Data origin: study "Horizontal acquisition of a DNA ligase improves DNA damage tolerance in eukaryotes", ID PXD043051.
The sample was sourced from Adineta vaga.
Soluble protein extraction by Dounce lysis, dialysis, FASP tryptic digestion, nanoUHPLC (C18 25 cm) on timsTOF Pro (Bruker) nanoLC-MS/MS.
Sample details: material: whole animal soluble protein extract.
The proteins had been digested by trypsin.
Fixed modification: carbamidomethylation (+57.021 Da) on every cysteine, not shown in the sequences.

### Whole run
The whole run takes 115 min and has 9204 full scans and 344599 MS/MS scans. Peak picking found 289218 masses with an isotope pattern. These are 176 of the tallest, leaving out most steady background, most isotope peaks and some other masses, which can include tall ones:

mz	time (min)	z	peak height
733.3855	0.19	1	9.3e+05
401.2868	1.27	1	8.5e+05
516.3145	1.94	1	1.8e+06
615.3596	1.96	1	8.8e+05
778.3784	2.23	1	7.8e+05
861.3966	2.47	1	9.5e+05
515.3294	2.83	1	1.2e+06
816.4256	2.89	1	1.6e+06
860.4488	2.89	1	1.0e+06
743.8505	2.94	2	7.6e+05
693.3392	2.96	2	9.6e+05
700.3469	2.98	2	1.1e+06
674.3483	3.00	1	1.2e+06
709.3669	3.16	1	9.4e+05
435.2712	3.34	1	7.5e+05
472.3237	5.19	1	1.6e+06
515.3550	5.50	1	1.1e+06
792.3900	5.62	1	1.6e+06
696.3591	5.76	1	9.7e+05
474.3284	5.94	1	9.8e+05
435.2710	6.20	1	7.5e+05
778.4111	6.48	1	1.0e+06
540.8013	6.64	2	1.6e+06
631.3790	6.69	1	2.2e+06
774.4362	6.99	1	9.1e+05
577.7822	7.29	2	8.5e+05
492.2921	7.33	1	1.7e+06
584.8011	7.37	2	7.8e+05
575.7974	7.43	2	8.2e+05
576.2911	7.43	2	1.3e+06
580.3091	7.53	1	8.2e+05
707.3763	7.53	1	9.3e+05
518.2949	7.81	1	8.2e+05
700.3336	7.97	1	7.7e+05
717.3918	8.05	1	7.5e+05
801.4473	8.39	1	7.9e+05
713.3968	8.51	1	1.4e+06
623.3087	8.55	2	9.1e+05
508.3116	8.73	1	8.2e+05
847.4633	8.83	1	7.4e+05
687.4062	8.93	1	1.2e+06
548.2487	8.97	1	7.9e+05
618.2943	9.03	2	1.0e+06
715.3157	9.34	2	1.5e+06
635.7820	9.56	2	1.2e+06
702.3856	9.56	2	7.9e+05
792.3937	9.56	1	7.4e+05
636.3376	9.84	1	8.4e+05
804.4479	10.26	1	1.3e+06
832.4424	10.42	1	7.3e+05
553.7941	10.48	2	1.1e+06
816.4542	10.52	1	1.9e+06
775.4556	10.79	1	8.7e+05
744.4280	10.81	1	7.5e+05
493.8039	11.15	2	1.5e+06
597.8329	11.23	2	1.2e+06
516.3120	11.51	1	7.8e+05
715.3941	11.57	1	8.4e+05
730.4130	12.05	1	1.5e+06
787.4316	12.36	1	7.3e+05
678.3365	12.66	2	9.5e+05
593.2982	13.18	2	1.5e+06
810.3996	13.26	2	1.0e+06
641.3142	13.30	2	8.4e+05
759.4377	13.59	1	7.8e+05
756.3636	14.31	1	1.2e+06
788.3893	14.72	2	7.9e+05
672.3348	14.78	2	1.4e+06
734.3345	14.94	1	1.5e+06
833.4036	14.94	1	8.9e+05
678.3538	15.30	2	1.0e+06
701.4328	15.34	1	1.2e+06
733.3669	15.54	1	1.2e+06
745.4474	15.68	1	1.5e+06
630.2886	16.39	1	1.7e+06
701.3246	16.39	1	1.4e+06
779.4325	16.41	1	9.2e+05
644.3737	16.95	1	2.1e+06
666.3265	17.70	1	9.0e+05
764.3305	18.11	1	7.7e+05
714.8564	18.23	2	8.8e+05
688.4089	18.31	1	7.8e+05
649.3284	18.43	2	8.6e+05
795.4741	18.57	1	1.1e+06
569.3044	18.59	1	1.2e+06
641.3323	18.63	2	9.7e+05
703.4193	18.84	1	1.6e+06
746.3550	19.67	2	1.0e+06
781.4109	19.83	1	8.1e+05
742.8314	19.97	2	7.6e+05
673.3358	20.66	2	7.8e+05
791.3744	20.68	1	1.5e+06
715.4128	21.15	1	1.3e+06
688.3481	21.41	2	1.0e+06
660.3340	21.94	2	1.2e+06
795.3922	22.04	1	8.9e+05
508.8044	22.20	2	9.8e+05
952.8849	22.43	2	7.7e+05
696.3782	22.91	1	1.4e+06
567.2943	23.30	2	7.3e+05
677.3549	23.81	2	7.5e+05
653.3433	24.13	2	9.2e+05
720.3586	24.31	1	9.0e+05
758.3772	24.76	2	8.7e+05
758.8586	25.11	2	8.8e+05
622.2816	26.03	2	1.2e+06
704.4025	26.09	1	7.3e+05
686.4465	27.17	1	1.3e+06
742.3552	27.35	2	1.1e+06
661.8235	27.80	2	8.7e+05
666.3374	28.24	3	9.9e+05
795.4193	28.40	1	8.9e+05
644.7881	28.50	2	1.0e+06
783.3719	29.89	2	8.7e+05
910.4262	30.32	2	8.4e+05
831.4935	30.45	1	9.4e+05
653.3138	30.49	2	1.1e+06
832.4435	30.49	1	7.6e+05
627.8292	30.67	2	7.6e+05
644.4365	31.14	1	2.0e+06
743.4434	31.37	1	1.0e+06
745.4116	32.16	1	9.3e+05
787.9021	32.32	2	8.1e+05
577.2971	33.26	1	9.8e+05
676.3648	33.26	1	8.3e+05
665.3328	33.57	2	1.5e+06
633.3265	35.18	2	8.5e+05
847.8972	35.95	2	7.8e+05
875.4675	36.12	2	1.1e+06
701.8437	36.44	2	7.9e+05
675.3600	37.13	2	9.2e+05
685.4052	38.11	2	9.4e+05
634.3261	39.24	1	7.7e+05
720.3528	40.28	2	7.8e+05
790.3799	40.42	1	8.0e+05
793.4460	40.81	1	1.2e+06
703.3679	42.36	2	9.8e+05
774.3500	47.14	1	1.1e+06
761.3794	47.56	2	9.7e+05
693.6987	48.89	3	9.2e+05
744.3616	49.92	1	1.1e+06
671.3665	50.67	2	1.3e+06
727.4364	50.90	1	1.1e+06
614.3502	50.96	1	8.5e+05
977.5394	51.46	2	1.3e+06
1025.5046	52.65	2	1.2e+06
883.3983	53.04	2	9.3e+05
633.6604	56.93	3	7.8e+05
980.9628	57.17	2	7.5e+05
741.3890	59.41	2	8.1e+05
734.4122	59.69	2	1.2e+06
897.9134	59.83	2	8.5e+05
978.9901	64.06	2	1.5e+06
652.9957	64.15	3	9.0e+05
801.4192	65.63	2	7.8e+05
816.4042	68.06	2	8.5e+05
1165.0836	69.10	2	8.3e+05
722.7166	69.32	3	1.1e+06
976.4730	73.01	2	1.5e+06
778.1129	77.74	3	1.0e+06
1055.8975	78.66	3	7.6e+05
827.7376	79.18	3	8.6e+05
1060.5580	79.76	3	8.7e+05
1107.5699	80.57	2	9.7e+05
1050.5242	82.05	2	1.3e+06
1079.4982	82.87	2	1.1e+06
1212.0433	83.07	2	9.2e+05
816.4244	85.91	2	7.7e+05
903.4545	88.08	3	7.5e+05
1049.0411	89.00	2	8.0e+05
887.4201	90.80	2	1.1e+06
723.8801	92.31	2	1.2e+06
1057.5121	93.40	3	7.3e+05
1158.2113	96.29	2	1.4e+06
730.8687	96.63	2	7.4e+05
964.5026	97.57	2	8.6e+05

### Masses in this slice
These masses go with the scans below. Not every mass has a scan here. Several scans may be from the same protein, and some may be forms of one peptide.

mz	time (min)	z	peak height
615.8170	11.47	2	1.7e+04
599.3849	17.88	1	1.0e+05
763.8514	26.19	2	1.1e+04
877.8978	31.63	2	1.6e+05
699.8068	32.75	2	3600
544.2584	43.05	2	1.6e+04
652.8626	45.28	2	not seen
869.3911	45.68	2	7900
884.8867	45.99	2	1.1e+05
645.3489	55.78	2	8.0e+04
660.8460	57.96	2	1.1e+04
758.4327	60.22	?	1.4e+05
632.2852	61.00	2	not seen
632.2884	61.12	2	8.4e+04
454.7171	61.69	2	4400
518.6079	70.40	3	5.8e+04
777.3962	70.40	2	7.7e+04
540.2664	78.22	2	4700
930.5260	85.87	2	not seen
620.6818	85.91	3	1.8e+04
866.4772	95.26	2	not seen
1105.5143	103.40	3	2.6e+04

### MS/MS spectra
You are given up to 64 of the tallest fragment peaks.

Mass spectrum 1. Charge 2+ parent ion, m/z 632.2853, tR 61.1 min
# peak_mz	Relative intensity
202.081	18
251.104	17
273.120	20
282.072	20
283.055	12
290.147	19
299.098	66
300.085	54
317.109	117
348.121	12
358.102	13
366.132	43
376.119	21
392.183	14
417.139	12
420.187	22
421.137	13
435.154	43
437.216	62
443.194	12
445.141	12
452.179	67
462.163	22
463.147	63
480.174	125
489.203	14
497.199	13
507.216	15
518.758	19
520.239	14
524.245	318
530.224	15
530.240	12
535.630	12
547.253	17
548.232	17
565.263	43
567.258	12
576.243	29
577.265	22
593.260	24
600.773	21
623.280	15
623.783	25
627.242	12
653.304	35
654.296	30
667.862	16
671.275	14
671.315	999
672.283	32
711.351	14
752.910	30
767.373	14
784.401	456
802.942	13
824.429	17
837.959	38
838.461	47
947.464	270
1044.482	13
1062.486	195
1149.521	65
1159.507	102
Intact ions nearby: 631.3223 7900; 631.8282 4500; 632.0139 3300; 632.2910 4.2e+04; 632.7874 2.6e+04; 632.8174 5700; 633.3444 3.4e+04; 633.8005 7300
Candidate: unassigned

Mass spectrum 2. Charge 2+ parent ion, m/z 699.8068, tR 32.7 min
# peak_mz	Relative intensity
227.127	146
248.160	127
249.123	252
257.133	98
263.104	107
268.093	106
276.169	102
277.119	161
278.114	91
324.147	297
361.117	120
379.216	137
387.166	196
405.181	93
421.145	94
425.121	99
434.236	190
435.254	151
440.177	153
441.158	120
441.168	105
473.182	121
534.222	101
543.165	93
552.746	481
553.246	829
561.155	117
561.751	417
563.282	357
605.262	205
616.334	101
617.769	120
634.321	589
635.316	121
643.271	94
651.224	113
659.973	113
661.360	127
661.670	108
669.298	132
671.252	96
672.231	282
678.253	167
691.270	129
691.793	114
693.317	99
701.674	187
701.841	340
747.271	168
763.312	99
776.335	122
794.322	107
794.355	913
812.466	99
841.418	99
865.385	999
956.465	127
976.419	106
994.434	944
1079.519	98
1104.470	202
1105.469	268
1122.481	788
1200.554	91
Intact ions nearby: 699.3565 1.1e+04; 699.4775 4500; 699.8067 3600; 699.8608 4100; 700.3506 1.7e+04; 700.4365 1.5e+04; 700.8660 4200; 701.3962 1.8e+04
Candidate: FEQEACAEWTK
Estimated probability: 0.99
Source protein: Uncharacterized protein (EDS130_LOCUS25537, A0A814WM64, Adineta ricciae)
Peak annotations:
y2 +TK: 248.160
y3 +W: 434.236
y4 +E: 563.282
y5 +A: 634.321
y6 +C: 794.355
y7 +A: 865.385
y8 +E: 994.434
y9 +Q: 1122.481
y9^2+: 561.751
b2 +FE: 277.119
b3 +Q: 405.181
b4 +E: 534.222
b5 +A: 605.262
y6-H2O: 776.335
y8-H2O: 976.419
y9-H2O: 1104.470
y9-NH3: 1105.469
y9-H2O^2+: 552.746
b3-H2O: 387.166
b6-H2O: 747.271
a2: 249.123
int EAC: 361.117

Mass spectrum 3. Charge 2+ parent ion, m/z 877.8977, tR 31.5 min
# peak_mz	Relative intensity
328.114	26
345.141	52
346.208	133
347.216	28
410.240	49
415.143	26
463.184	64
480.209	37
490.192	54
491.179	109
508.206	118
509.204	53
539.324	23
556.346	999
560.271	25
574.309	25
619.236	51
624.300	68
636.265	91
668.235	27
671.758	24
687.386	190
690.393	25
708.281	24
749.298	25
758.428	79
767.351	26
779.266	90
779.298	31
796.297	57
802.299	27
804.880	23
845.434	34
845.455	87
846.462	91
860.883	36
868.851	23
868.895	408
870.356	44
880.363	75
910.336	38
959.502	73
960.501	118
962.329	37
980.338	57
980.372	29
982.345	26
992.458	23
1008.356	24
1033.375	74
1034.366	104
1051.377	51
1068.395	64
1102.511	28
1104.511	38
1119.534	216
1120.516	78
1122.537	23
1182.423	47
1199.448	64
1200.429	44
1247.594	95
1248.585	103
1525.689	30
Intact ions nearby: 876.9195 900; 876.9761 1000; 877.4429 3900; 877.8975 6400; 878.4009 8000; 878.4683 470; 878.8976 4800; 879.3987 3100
Candidate: QTDYQCNSAMPIAQK
Estimated probability: 0.99
Source protein: arginine--tRNA ligase (EDS130_LOCUS22657, A0A814SXW2, Adineta ricciae)
Peak annotations:
y3 +AQK: 346.208
y5 +PI: 556.346
y6 +M: 687.386
y7 +A: 758.428
y8 +S: 845.455
y9 +N: 959.502
y10 +C: 1119.534
y10^2+: 560.271
y11 +Q: 1247.594
y11^2+: 624.300
y13 +DY: 1525.689
b3 +QTD: 345.141
b4 +Y: 508.206
b5 +Q: 636.265
b6 +C: 796.297
b7 +N: 910.336
b10 +SAM: 1199.448
y5-NH3: 539.324
y10-NH3: 1102.511
b3-NH3: 328.114
b4-H2O: 490.192
b4-NH3: 491.179
b5-NH3: 619.236
b6-NH3: 779.266
b8-NH3: 980.338
b9-NH3: 1051.377
b10-NH3: 1182.423
a4: 480.209
p-H2O^2+: 868.895
int PIAQ: 410.240
y8 iso1: 846.462

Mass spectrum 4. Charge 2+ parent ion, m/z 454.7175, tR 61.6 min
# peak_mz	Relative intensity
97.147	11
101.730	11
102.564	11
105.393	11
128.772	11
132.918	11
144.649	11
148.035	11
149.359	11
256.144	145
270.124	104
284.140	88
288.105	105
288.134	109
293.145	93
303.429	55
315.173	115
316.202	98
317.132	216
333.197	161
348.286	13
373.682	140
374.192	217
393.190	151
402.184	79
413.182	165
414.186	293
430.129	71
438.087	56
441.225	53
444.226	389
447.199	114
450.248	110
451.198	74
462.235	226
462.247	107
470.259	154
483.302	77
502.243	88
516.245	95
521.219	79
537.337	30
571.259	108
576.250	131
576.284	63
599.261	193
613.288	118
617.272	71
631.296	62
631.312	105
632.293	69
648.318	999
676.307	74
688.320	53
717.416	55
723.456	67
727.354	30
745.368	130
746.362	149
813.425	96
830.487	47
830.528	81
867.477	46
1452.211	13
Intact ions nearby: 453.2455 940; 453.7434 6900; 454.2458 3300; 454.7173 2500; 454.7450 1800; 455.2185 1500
Candidate: YPWESAR
Estimated probability: 0.80
Not ruled out: something unlisted (0.20)
Source protein: Protein-glucosylgalactosylhydroxylysine glucosidase (OXD698_LOCUS26490, A0A819KDA8, Adineta steineri), if the peptide is right
Peak annotations:
y4: 462.235
y5 +W: 648.318
y6 +P: 745.368
b4: 576.250
y4-H2O: 444.226
y5-NH3: 631.296
y6-H2O: 727.354
int PWE: 413.182
int PWESA: 571.259

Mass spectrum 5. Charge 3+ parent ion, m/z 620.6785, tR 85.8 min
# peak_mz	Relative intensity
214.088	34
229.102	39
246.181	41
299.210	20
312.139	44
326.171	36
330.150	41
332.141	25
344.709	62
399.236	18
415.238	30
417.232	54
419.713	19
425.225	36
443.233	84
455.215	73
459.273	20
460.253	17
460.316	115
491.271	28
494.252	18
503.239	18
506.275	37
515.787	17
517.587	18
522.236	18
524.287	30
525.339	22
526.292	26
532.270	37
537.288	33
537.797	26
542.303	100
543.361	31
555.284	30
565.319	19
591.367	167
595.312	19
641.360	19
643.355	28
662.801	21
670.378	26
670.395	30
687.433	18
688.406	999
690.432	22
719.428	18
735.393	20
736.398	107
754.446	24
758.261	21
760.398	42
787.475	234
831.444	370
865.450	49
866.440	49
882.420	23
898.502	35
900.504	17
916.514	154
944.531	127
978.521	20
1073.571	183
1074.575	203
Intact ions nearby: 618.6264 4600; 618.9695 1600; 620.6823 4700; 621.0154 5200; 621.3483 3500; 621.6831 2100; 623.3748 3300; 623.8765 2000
Candidate: KVMFLPDIEVPMTIVK
Estimated probability: 0.90
Source protein: arginine--tRNA ligase (EDS130_LOCUS22657, A0A814SXW2, Adineta ricciae)
Peak annotations:
y2 +VK: 246.181
y4 +TI: 460.316
y6 +PM: 688.406
y6^2+: 344.709
y7 +V: 787.475
y8 +E: 916.514
b4: 506.275
b7 +LPD: 831.444
b8 +I: 944.531
b9 +E: 1073.571
b9^2+: 537.288
y6-H2O: 670.395
y8-H2O: 898.502
int PM: 229.102
int PMT-H2O: 312.139
int LPD: 326.171
int PMT: 330.150
int PMTI: 443.233
int PDIE: 455.215
int VMFL: 491.271
int PMTIV: 542.303
b9 iso1: 1074.575

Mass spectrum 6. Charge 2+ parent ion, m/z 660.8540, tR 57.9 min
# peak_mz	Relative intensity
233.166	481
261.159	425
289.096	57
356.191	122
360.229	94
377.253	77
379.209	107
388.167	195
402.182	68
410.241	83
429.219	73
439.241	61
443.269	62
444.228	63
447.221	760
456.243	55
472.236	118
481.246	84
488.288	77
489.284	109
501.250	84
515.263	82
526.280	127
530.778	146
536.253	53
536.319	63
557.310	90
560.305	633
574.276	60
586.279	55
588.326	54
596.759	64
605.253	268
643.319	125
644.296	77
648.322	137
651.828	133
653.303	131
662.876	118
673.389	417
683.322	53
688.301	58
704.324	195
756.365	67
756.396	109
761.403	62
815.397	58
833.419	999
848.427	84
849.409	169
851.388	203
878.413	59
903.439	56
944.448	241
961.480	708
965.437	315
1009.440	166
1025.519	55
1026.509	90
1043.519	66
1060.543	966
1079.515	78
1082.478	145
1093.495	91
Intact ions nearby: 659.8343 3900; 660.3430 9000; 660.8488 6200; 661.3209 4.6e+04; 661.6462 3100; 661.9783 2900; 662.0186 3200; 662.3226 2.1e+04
Candidate: FIVQCIIGENK
Estimated probability: 0.99
Source protein: Uncharacterized protein (EDS130_LOCUS25537, A0A814WM64, Adineta ricciae)
Peak annotations:
y4: 447.221
y5 +I: 560.305
y6 +I: 673.389
y7 +C: 833.419
y8 +Q: 961.480
y8^2+: 481.246
y9^2+ +V: 530.778
b2 +FI: 261.159
b3 +V: 360.229
b4 +Q: 488.288
b5 +C: 648.322
b6 +I: 761.403
b9 +IGE: 1060.543
y8-NH3: 944.448
y8-H2O^2+: 472.236
b9-NH3: 1043.519
a2: 233.166
int QC: 289.096
int VQC: 388.167
int QCI: 402.182
int CIIG: 444.228
int IVQC: 501.250
int QCII: 515.263

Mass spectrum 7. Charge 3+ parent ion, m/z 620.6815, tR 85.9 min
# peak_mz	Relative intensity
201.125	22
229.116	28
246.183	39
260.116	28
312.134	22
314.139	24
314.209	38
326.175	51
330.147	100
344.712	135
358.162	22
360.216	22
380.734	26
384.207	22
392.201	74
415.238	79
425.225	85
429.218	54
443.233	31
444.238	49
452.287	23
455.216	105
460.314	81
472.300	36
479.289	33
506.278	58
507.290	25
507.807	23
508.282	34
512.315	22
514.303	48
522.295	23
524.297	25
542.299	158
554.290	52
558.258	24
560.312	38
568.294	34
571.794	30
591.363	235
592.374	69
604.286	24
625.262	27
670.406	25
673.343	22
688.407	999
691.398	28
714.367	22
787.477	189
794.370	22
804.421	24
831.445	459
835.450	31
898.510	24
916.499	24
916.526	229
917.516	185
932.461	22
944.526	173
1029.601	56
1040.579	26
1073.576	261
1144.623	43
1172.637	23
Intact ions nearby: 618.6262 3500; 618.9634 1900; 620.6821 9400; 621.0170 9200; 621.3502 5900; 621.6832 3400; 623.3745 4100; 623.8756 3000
The same precursor as scan 5 and at about the same time. The peaks in common include scan 5's b8, b9, y2, y4, y6, y6^2+, y7 and y8.
Candidate: KVMFLPDIEVPMTIVK
Estimated probability: 0.99
Source protein: arginine--tRNA ligase (EDS130_LOCUS22657, A0A814SXW2, Adineta ricciae)
Peak annotations:
y2 +VK: 246.183
y4 +TI: 460.314
y5 +M: 591.363
y6 +P: 688.407
y6^2+: 344.712
y7 +V: 787.477
y8 +E: 916.526
y9 +I: 1029.601
y10 +D: 1144.623
b4: 506.278
b7 +LPD: 831.445
b8 +I: 944.526
b9 +E: 1073.576
b10 +V: 1172.637
y6-H2O: 670.406
y8-H2O: 898.510
int TIV: 314.209
int PMT: 330.147
int DIE: 358.162
int MFL: 392.201
int VPMT: 429.218
int PMTI: 443.233
int PDIE: 455.216
int PMTIV: 542.299

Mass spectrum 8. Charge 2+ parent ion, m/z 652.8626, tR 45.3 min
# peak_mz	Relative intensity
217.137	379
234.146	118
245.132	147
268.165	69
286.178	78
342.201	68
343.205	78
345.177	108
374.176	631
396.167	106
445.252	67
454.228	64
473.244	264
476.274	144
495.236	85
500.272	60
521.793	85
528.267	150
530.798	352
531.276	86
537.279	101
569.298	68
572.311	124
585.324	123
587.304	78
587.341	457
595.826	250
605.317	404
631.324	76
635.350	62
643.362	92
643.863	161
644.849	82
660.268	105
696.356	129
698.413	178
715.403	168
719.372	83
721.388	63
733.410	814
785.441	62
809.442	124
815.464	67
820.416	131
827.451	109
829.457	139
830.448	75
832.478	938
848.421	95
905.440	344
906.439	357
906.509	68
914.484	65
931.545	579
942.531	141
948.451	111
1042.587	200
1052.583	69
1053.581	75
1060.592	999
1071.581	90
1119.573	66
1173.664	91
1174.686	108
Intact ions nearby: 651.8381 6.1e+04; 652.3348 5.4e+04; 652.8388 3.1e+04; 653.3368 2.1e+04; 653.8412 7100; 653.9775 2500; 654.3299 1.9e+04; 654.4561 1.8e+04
Candidate: MIEVVKELESK
Estimated probability: 0.99
Source protein: arginine--tRNA ligase (EDS130_LOCUS22657, A0A814SXW2, Adineta ricciae)
Peak annotations:
y2 +SK: 234.146
y4 +LE: 476.274
y5 +E: 605.317
y6 +K: 733.410
y7 +V: 832.478
y8 +V: 931.545
y9 +E: 1060.592
y9^2+: 530.798
y10 +I: 1173.664
y10^2+: 587.341
b2 +MI: 245.132
b3 +E: 374.176
b4 +V: 473.244
b5 +V: 572.311
b7 +KE: 829.457
b8 +L: 942.531
b9 +E: 1071.581
y3-H2O: 345.177
y5-H2O: 587.304
y6-H2O: 715.403
y7-NH3: 815.464
y9-H2O: 1042.587
y9-H2O^2+: 521.793
b9-H2O: 1053.581
a2: 217.137
a4: 445.252
p-H2O^2+: 643.863
int IEV: 342.201
int KELE: 500.272

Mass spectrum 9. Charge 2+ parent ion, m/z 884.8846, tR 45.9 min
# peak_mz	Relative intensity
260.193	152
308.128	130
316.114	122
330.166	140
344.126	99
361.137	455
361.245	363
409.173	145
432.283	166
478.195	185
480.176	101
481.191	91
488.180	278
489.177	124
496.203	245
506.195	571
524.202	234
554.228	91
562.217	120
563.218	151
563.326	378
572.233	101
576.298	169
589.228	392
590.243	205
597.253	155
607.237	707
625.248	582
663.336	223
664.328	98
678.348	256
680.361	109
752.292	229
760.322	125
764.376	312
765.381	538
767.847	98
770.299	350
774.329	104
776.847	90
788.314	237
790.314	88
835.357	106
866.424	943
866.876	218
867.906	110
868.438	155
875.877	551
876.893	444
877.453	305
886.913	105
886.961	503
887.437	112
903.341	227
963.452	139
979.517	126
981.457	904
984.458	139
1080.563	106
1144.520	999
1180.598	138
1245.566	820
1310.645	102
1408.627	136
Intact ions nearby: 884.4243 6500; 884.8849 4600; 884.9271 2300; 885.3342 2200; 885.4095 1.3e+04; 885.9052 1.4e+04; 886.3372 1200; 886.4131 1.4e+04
Candidate: none found

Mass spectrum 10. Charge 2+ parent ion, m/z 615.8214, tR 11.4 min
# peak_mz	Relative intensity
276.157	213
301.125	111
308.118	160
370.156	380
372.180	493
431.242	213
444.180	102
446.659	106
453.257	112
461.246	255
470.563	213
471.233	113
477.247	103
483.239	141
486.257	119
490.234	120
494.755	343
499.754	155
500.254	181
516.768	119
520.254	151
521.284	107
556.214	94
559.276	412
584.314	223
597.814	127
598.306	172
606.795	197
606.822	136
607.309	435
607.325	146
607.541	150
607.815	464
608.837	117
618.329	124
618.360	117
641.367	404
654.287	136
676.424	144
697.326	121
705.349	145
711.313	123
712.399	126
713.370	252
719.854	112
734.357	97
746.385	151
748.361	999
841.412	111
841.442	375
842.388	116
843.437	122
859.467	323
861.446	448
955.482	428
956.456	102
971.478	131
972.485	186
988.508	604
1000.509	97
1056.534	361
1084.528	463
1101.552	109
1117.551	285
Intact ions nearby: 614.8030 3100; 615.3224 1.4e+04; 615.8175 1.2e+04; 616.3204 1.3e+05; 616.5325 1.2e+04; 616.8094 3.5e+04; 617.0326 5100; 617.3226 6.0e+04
Candidate: LEELRAENEK
Estimated probability: 0.99
Source protein: arginine--tRNA ligase (EDS130_LOCUS22657, A0A814SXW2, Adineta ricciae)
Peak annotations:
y2 +EK: 276.157
y6: 746.385
y7 +L: 859.467
y8 +E: 988.508
y8^2+: 494.755
y9 +E: 1117.551
y9^2+: 559.276
b3 +LEE: 372.180
b5 +LR: 641.367
b6 +A: 712.399
b7 +E: 841.442
b8 +N: 955.482
b9 +E: 1084.528
y8-NH3: 971.478
a9: 1056.534
p-H2O^2+: 606.822
p-NH3^2+: 607.309
int RAEN: 471.233
p-H2O^2+ iso1: 607.325
p-NH3^2+ iso1: 607.815

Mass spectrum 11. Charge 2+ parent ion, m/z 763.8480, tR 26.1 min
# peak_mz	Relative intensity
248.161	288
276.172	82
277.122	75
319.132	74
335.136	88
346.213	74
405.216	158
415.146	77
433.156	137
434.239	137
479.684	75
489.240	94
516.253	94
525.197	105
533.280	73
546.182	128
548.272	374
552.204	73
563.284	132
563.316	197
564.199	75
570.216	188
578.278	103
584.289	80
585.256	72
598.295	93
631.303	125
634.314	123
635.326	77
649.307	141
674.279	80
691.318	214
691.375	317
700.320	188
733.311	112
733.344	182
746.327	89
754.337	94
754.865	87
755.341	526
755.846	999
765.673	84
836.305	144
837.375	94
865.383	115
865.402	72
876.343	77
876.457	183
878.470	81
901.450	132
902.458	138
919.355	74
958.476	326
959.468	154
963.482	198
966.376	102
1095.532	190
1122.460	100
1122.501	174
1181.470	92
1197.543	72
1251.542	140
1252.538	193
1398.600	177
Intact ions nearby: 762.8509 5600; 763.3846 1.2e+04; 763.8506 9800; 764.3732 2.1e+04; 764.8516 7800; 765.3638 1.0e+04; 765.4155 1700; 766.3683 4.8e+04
Compared with scan 2, this peptide measures about 128.08 Da heavier. Recurring here: that scan's y2, y3, y4, y5, y7 and y9. Shifted by that mass: scan 2's b5 to 733.344 (b6 here).
Candidate: KFEQEACAEWTK
Estimated probability: 0.99
Source protein: Uncharacterized protein (EDS130_LOCUS25537, A0A814WM64, Adineta ricciae)
Peak annotations:
y2 +TK: 248.161
y3 +W: 434.239
y4 +E: 563.284
y5 +A: 634.314
y7 +AC: 865.383
y9 +QE: 1122.501
y10 +E: 1251.542
y11 +F: 1398.600
b2 +KF: 276.172
b3 +E: 405.216
b4 +Q: 533.280
b6 +EA: 733.344
b4-NH3: 516.253
b7-NH3: 876.343
p-NH3^2+: 755.341
y10 iso1: 1252.538
Likely interfering peptide: ETSDHGPINTWDR (2+), giving b4 433.156, b5 570.216, y5 691.318, b8 837.375, y7 901.450, y8 958.476, y9 1095.532

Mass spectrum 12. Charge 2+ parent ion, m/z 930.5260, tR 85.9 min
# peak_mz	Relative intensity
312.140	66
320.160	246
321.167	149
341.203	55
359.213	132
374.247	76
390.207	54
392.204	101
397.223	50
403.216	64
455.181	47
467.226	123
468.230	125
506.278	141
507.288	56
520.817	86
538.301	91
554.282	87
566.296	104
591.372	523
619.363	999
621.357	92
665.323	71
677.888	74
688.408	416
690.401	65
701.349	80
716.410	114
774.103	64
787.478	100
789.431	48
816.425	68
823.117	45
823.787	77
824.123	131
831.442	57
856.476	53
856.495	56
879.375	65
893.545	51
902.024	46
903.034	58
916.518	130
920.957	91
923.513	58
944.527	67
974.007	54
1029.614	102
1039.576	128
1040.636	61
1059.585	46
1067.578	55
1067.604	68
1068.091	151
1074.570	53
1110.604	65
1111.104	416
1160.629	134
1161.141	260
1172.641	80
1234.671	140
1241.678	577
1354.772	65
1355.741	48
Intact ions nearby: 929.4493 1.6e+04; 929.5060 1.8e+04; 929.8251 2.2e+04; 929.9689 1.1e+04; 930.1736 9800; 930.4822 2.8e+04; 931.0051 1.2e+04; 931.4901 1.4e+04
The same neutral mass as scan 7, at another charge and at about the same time. Recurring here: that scan's b4, b7, b8, b10, y6, y7, y8 and y9.
Candidate: KVMFLPDIEVPMTIVK
Estimated probability: 0.99
Source protein: arginine--tRNA ligase (EDS130_LOCUS22657, A0A814SXW2, Adineta ricciae)
Peak annotations:
y6: 688.408
y7 +V: 787.478
y8 +E: 916.518
y9 +I: 1029.614
y11 +PD: 1241.678
y12 +L: 1354.772
y12^2+: 677.888
b3 +KVM: 359.213
b4 +F: 506.278
b5 +L: 619.363
b6 +P: 716.410
b7 +D: 831.442
b8 +I: 944.527
b10 +EV: 1172.641
b3-H2O: 341.203
a5: 591.372
int MFL: 392.204
int PDIEV: 554.282

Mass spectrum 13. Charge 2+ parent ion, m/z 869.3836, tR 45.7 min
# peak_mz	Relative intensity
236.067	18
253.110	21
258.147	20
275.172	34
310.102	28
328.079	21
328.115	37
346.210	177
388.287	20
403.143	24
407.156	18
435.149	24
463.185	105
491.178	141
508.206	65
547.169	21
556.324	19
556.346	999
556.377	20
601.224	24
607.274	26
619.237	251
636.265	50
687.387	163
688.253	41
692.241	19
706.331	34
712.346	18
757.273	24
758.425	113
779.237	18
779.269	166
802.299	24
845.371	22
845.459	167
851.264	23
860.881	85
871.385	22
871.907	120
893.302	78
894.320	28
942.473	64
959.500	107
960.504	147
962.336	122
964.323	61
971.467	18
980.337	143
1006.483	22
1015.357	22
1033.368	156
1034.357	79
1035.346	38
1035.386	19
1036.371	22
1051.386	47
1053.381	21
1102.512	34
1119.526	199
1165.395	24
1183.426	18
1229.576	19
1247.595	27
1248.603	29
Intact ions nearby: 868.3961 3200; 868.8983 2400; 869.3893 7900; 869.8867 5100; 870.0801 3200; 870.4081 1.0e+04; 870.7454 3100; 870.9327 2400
Against scan 3, the neutral mass is about 17.03 Da lighter. The peaks in common include scan 3's y3, y5, y6, y7, y8, y9, y10 and y11. Moved by the same mass: scan 3's b3 to 328.115, b4 to 491.178, b5 to 619.237, b6 to 779.269, b7 to 893.302.
Candidate: [Gln->pyro-Glu]-QTDYQCNSAMPIAQK
Estimated probability: 0.99
Source protein: arginine--tRNA ligase (EDS130_LOCUS22657, A0A814SXW2, Adineta ricciae)
Peak annotations:
y2 +QK: 275.172
y3 +A: 346.210
y5 +PI: 556.346
y6 +M: 687.387
y7 +A: 758.425
y8 +S: 845.459
y9 +N: 959.500
y10 +C: 1119.526
y11 +Q: 1247.595
b3 +[Gln->pyro-Glu]-QTD: 328.115
b4 +Y: 491.178
b5 +Q: 619.237
b6 +C: 779.269
b7 +N: 893.302
b8 +S: 980.337
b9 +A: 1051.386
y2-NH3: 258.147
y9-NH3: 942.473
y10-NH3: 1102.512
y11-H2O: 1229.576
b3-H2O: 310.102
b5-H2O: 601.224
b8-H2O: 962.336
b9-H2O: 1033.368
b9-NH3: 1034.357
b10-NH3: 1165.395
a4: 463.185
int QCN: 403.143
int DYQ: 407.156
int TDYQ: 508.206
y11 iso1: 1248.603

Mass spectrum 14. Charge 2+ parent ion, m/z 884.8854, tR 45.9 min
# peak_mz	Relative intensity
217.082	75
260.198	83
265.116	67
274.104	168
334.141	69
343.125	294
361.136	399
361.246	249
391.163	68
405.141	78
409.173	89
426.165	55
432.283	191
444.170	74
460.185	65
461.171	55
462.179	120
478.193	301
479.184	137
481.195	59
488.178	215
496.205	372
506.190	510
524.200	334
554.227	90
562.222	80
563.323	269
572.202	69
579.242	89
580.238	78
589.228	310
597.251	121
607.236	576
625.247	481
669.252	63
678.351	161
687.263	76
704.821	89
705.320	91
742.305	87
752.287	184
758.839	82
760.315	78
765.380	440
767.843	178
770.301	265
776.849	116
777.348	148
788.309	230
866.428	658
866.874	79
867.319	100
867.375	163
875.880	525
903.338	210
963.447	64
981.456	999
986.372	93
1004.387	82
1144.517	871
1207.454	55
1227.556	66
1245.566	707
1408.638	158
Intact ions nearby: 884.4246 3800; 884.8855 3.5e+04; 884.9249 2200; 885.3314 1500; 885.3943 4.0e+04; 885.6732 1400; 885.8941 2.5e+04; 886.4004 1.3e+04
Candidate: no confident match

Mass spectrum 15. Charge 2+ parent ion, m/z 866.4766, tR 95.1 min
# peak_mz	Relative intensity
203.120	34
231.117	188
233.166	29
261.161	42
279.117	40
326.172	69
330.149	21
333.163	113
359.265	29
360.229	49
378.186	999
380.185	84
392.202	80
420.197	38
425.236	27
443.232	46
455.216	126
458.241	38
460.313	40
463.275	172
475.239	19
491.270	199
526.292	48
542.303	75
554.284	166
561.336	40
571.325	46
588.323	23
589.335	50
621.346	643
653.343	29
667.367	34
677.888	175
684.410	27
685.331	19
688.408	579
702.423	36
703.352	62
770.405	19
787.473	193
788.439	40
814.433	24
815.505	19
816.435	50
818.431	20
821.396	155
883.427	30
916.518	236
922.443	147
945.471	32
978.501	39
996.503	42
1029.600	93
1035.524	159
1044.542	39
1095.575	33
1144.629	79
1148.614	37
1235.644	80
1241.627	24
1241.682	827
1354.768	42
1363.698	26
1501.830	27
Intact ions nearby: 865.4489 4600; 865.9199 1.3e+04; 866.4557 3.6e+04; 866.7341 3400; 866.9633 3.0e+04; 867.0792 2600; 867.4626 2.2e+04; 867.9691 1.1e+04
Compared with scan 5, this peptide measures about 128.08 Da lighter. Recurring here: scan 5's y4, y6, y7 and y8.
Candidate: VMFLPDIEVPMTIVK
Estimated probability: 0.99
Source protein: arginine--tRNA ligase (EDS130_LOCUS22657, A0A814SXW2, Adineta ricciae)
Peak annotations:
y3 +IVK: 359.265
y4 +T: 460.313
y6 +PM: 688.408
y7 +V: 787.473
y8 +E: 916.518
y9 +I: 1029.600
y10 +D: 1144.629
y11 +P: 1241.682
y11^2+: 621.346
y12 +L: 1354.768
y12^2+: 677.888
y13 +F: 1501.830
b2 +VM: 231.117
b3 +F: 378.186
b4 +L: 491.270
b5 +P: 588.323
b6 +D: 703.352
b7 +I: 816.435
b8 +E: 945.471
b9 +V: 1044.542
b6-H2O: 685.331
a2: 203.120
a4: 463.275
a7: 788.439
int FL-CO: 233.166
int FL: 261.161
int MF: 279.117
int LPD: 326.172
int PMT: 330.149
int MFL: 392.202
int PMTI: 443.232
int PDIE: 455.216
int PMTIV: 542.303
int PDIEV: 554.284

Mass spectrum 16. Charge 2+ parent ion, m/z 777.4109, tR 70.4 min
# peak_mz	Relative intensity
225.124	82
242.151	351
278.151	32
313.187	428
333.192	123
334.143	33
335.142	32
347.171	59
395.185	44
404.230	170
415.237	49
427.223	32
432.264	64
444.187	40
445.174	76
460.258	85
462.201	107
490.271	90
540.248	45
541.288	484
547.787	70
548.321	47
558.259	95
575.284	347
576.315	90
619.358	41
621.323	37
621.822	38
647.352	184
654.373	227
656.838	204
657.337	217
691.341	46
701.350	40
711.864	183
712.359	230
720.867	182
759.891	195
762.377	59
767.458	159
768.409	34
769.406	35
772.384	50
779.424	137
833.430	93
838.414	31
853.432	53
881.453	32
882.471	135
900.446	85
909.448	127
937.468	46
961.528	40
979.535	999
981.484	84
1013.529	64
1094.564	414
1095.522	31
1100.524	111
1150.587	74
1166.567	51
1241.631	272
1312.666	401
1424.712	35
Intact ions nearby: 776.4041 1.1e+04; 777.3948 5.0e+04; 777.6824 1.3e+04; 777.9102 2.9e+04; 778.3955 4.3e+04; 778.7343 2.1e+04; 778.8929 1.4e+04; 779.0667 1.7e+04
Candidate: LQAFDPDIIHAWK
Estimated probability: 0.99
Source protein: arginine--tRNA ligase (EDS130_LOCUS22657, A0A814SXW2, Adineta ricciae)
Peak annotations:
y2 +WK: 333.192
y3 +A: 404.230
y4 +H: 541.288
y5 +I: 654.373
y6 +I: 767.458
y8 +PD: 979.535
y8^2+: 490.271
y9 +D: 1094.564
y9^2+: 547.787
y10 +F: 1241.631
y10^2+: 621.323
y11 +A: 1312.666
y11^2+: 656.838
y12^2+ +Q: 720.867
b2 +LQ: 242.151
b3 +A: 313.187
b4 +F: 460.258
b5 +D: 575.284
b8 +PDI: 900.446
b9 +I: 1013.529
b10 +H: 1150.587
y8-H2O: 961.528
y12-H2O^2+: 711.864
y12-NH3^2+: 712.359
b2-NH3: 225.124
b5-NH3: 558.259
a4: 432.264
p-H2O^2+: 768.409
int QAF: 347.171
int HAW: 395.185
int QAFD: 462.201
int PDIIH: 576.315
int PDIIHA: 647.352
y10^2+ iso1: 621.822
y11^2+ iso1: 657.337

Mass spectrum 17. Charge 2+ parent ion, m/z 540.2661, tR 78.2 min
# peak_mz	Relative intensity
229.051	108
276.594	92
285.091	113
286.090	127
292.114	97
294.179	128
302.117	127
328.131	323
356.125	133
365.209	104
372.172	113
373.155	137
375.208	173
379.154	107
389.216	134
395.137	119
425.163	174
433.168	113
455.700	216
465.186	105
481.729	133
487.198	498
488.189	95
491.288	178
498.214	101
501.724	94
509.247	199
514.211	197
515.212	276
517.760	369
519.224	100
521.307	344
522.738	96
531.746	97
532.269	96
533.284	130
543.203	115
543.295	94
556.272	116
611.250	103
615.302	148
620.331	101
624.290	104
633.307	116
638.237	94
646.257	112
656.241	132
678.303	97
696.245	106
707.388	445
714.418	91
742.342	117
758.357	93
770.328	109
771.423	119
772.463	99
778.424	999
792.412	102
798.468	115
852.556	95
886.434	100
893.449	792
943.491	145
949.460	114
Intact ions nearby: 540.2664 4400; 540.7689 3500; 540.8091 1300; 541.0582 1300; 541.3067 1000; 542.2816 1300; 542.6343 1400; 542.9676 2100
Candidate: WDAWNLFK
Estimated probability: 0.98
Source protein: Uncharacterized protein (JYZ213_LOCUS20418, A0A818Y5M7, Adineta steineri)
Peak annotations:
y2 +FK: 294.179
y4 +NL: 521.307
y5 +W: 707.388
y6 +A: 778.424
y7 +D: 893.449
b2 +WD: 302.117
b3 +A: 373.155
b5-NH3: 656.241

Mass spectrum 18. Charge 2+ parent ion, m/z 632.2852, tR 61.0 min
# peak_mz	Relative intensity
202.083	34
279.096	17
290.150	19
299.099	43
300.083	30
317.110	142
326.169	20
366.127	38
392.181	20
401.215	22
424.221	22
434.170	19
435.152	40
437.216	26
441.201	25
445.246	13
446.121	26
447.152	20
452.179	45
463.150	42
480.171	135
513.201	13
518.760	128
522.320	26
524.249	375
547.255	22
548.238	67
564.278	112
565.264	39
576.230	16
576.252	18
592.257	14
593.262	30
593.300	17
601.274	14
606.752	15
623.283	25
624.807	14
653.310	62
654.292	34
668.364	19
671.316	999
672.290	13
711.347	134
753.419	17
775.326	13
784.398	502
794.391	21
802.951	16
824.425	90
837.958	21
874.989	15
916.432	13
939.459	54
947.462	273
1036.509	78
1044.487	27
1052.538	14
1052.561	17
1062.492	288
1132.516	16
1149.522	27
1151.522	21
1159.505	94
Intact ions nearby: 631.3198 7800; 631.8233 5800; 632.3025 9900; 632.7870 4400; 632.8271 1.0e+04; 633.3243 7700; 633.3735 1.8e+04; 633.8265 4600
Candidate: none found

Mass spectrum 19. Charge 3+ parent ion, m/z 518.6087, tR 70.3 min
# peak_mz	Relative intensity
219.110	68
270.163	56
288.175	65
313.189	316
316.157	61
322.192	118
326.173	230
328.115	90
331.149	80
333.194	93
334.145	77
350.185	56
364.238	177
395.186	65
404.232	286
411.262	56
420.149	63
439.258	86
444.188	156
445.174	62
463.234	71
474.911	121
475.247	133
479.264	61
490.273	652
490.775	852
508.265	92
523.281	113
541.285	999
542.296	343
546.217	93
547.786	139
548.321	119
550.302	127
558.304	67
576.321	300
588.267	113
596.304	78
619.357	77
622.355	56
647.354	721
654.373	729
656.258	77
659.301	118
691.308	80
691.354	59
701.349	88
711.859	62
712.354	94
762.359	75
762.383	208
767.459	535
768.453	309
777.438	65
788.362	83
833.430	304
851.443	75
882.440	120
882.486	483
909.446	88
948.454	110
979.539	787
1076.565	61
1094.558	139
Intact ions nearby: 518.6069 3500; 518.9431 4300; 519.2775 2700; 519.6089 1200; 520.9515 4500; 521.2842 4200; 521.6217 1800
Same neutral mass as scan 16, in a different charge state and at about the same time. The peaks in common include scan 16's y3, y4, y5, y6, y8, y8^2+, y9 and y9^2+.
Candidate: LQAFDPDIIHAWK
Estimated probability: 0.99
Source protein: arginine--tRNA ligase (EDS130_LOCUS22657, A0A814SXW2, Adineta ricciae)
Peak annotations:
y2 +WK: 333.194
y3 +A: 404.232
y4 +H: 541.285
y5 +I: 654.373
y6 +I: 767.459
y7 +D: 882.486
y8 +P: 979.539
y8^2+: 490.273
y9 +D: 1094.558
y9^2+: 547.786
b3 +LQA: 313.189
y4-H2O: 523.281
y9-H2O: 1076.565
y12-H2O^2+: 711.859
y12-NH3^2+: 712.354
b8-H2O: 882.440
int PDI: 326.173
int DPD: 328.115
int IIH: 364.238
int HAW: 395.186
int PDII: 439.258
int DIIH: 479.264
int IHAW: 508.265
int PDIIHA: 647.354

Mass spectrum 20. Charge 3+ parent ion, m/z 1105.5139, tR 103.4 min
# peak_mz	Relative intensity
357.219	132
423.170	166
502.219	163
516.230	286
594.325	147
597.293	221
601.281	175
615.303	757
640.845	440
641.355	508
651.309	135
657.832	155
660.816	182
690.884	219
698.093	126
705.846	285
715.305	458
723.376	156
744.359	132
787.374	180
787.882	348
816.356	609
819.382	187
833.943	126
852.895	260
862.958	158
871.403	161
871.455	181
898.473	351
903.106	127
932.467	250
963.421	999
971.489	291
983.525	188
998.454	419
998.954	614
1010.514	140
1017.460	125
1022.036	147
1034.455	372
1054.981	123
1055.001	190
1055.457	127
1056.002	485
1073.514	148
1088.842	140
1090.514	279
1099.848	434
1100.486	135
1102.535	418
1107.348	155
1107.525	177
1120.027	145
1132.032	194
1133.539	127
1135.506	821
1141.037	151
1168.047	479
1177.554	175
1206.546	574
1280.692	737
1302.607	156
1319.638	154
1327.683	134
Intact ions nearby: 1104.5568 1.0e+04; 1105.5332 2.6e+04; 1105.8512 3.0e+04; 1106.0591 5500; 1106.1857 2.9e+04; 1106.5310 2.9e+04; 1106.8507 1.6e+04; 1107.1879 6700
Candidate: VIDELLMHGLCEYMYQLATAFTDFYDR
Estimated probability: 0.90
Source protein: arginine--tRNA ligase (EDS130_LOCUS22657, A0A814SXW2, Adineta ricciae)
Peak annotations:
y5: 715.305
y6 +T: 816.356
y7 +F: 963.421
y8 +A: 1034.455
y9 +T: 1135.506
y10 +A: 1206.546
y11 +L: 1319.638
y14^2+ +MYQ: 871.403
y16^2+ +EY: 1017.460
b12^2+: 705.846
b13^2+ +Y: 787.374
b14^2+ +M: 852.895
b16^2+ +YQ: 998.454
b17^2+ +L: 1055.001
b18^2+ +A: 1090.514
b19^2+ +T: 1141.037
y11-NH3: 1302.607
y11-H2O^2+: 651.309
b19-H2O^2+: 1132.032
b20-NH3^2+: 1168.047
p-NH3^3+: 1099.848
int MYQ: 423.170
b16^2+ iso1: 998.954

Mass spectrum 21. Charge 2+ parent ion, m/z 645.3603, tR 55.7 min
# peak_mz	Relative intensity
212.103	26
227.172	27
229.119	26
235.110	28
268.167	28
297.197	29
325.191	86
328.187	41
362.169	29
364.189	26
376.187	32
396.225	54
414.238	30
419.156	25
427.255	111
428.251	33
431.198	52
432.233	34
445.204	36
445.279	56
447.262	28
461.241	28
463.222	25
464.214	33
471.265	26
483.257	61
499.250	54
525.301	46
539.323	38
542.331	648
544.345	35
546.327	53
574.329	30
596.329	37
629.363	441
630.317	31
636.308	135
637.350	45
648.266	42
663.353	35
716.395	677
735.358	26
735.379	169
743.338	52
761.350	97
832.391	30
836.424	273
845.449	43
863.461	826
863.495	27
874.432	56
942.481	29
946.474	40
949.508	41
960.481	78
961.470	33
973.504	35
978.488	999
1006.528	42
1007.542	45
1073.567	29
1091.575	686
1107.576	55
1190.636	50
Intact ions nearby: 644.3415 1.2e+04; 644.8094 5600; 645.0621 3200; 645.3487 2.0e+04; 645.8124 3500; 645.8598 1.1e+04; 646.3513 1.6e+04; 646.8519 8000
Candidate: VVIDFSSPNIAK
Estimated probability: 0.99
Source protein: arginine--tRNA ligase (EDS130_LOCUS22657, A0A814SXW2, Adineta ricciae)
Peak annotations:
y4: 445.279
y5 +P: 542.331
y6 +S: 629.363
y7 +S: 716.395
y8 +F: 863.461
y8^2+: 432.233
y9 +D: 978.488
y10 +I: 1091.575
y11 +V: 1190.636
b4: 427.255
b5 +F: 574.329
b8 +SSP: 845.449
y4-NH3: 428.251
y5-NH3: 525.301
y9-H2O: 960.481
y9-NH3: 961.470
y10-H2O: 1073.567
a5: 546.327
int PN: 212.103
int ID: 229.119
int FS: 235.110
int VID: 328.187
int IDF: 376.187
int PNIA: 396.225
int IDFS: 463.222

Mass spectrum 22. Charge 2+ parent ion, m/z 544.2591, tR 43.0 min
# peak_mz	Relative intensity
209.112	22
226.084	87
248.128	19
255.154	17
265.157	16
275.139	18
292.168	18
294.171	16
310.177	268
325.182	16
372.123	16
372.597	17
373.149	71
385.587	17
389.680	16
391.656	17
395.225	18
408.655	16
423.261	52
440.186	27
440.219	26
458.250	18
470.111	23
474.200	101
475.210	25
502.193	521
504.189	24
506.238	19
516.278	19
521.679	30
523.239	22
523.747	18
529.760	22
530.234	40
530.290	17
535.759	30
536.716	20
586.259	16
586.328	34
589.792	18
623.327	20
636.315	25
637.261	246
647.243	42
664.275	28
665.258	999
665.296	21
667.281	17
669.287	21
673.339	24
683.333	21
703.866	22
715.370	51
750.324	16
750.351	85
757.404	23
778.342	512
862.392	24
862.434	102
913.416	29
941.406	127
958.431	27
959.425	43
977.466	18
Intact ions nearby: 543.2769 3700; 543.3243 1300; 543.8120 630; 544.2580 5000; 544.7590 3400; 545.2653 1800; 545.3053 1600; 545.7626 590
Candidate: QD[Dehydrated]FEYIYK
Estimated probability: 0.75
Not ruled out: something unlisted (0.25)
Source protein: arginine--tRNA ligase (EDS130_LOCUS22657, A0A814SXW2, Adineta ricciae), if the peptide is right
Peak annotations:
y2 +YK: 310.177
y3 +I: 423.261
y4 +Y: 586.328
y5 +E: 715.370
y6 +F: 862.434
b2 +QD[Dehydrated]: 226.084
b3 +F: 373.149
b4 +E: 502.193
b5 +Y: 665.258
b6 +I: 778.342
b7 +Y: 941.406
y2-H2O: 292.168
b5-H2O: 647.243
a4: 474.200
a5: 637.261
a6: 750.351
a7: 913.416
int FEY: 440.186
int YIY: 440.219

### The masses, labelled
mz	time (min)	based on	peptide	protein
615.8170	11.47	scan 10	LEELRAENEK	arginine--tRNA ligase (A0A814SXW2)
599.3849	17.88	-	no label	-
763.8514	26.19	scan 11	KFEQEACAEWTK	Uncharacterized protein (A0A814WM64)
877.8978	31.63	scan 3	QTDYQCNSAMPIAQK	arginine--tRNA ligase (A0A814SXW2)
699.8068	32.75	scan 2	FEQEACAEWTK	Uncharacterized protein (A0A814WM64)
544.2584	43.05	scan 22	QD[Dehydrated]FEYIYK (uncertain)	arginine--tRNA ligase (A0A814SXW2), if the peptide is right
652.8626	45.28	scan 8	MIEVVKELESK	arginine--tRNA ligase (A0A814SXW2)
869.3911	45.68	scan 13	[Gln->pyro-Glu]-QTDYQCNSAMPIAQK	arginine--tRNA ligase (A0A814SXW2)
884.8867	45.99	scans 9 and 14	no label	-
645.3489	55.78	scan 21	VVIDFSSPNIAK	arginine--tRNA ligase (A0A814SXW2)
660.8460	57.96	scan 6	FIVQCIIGENK	Uncharacterized protein (A0A814WM64)
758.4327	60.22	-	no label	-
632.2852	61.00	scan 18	no label	-
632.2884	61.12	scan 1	no label	-
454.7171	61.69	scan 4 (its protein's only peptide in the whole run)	YPWESAR (uncertain)	Protein-glucosylgalactosylhydroxylysine glucosidase (A0A819KDA8), if the peptide is right (rests on one peptide)
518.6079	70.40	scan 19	LQAFDPDIIHAWK	arginine--tRNA ligase (A0A814SXW2)
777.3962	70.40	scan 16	LQAFDPDIIHAWK	arginine--tRNA ligase (A0A814SXW2)
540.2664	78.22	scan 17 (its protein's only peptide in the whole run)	WDAWNLFK	Uncharacterized protein (A0A818Y5M7) (rests on one peptide)
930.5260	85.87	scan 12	KVMFLPDIEVPMTIVK	arginine--tRNA ligase (A0A814SXW2)
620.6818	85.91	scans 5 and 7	KVMFLPDIEVPMTIVK	arginine--tRNA ligase (A0A814SXW2)
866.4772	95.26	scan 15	VMFLPDIEVPMTIVK	arginine--tRNA ligase (A0A814SXW2)
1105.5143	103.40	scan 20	VIDELLMHGLCEYMYQLATAFTDFYDR	arginine--tRNA ligase (A0A814SXW2)

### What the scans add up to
- Scans 2, 6 and 11: 3 peptides of Uncharacterized protein (EDS130_LOCUS25537, A0A814WM64, Adineta ricciae). These scans cover residues 47-58 and 80-90 of its 131 residues.
- Scans 3, 5, 7, 8, 10, 12, 13, 15, 16, 19, 20 and 21: 8 peptides of arginine--tRNA ligase (EDS130_LOCUS22657, A0A814SXW2, Adineta ricciae). These scans cover residues 34-43, 161-175, 257-268, 360-372, 405-415, 425-440 and 652-678 of its 723 residues. Scan 22 may belong here too.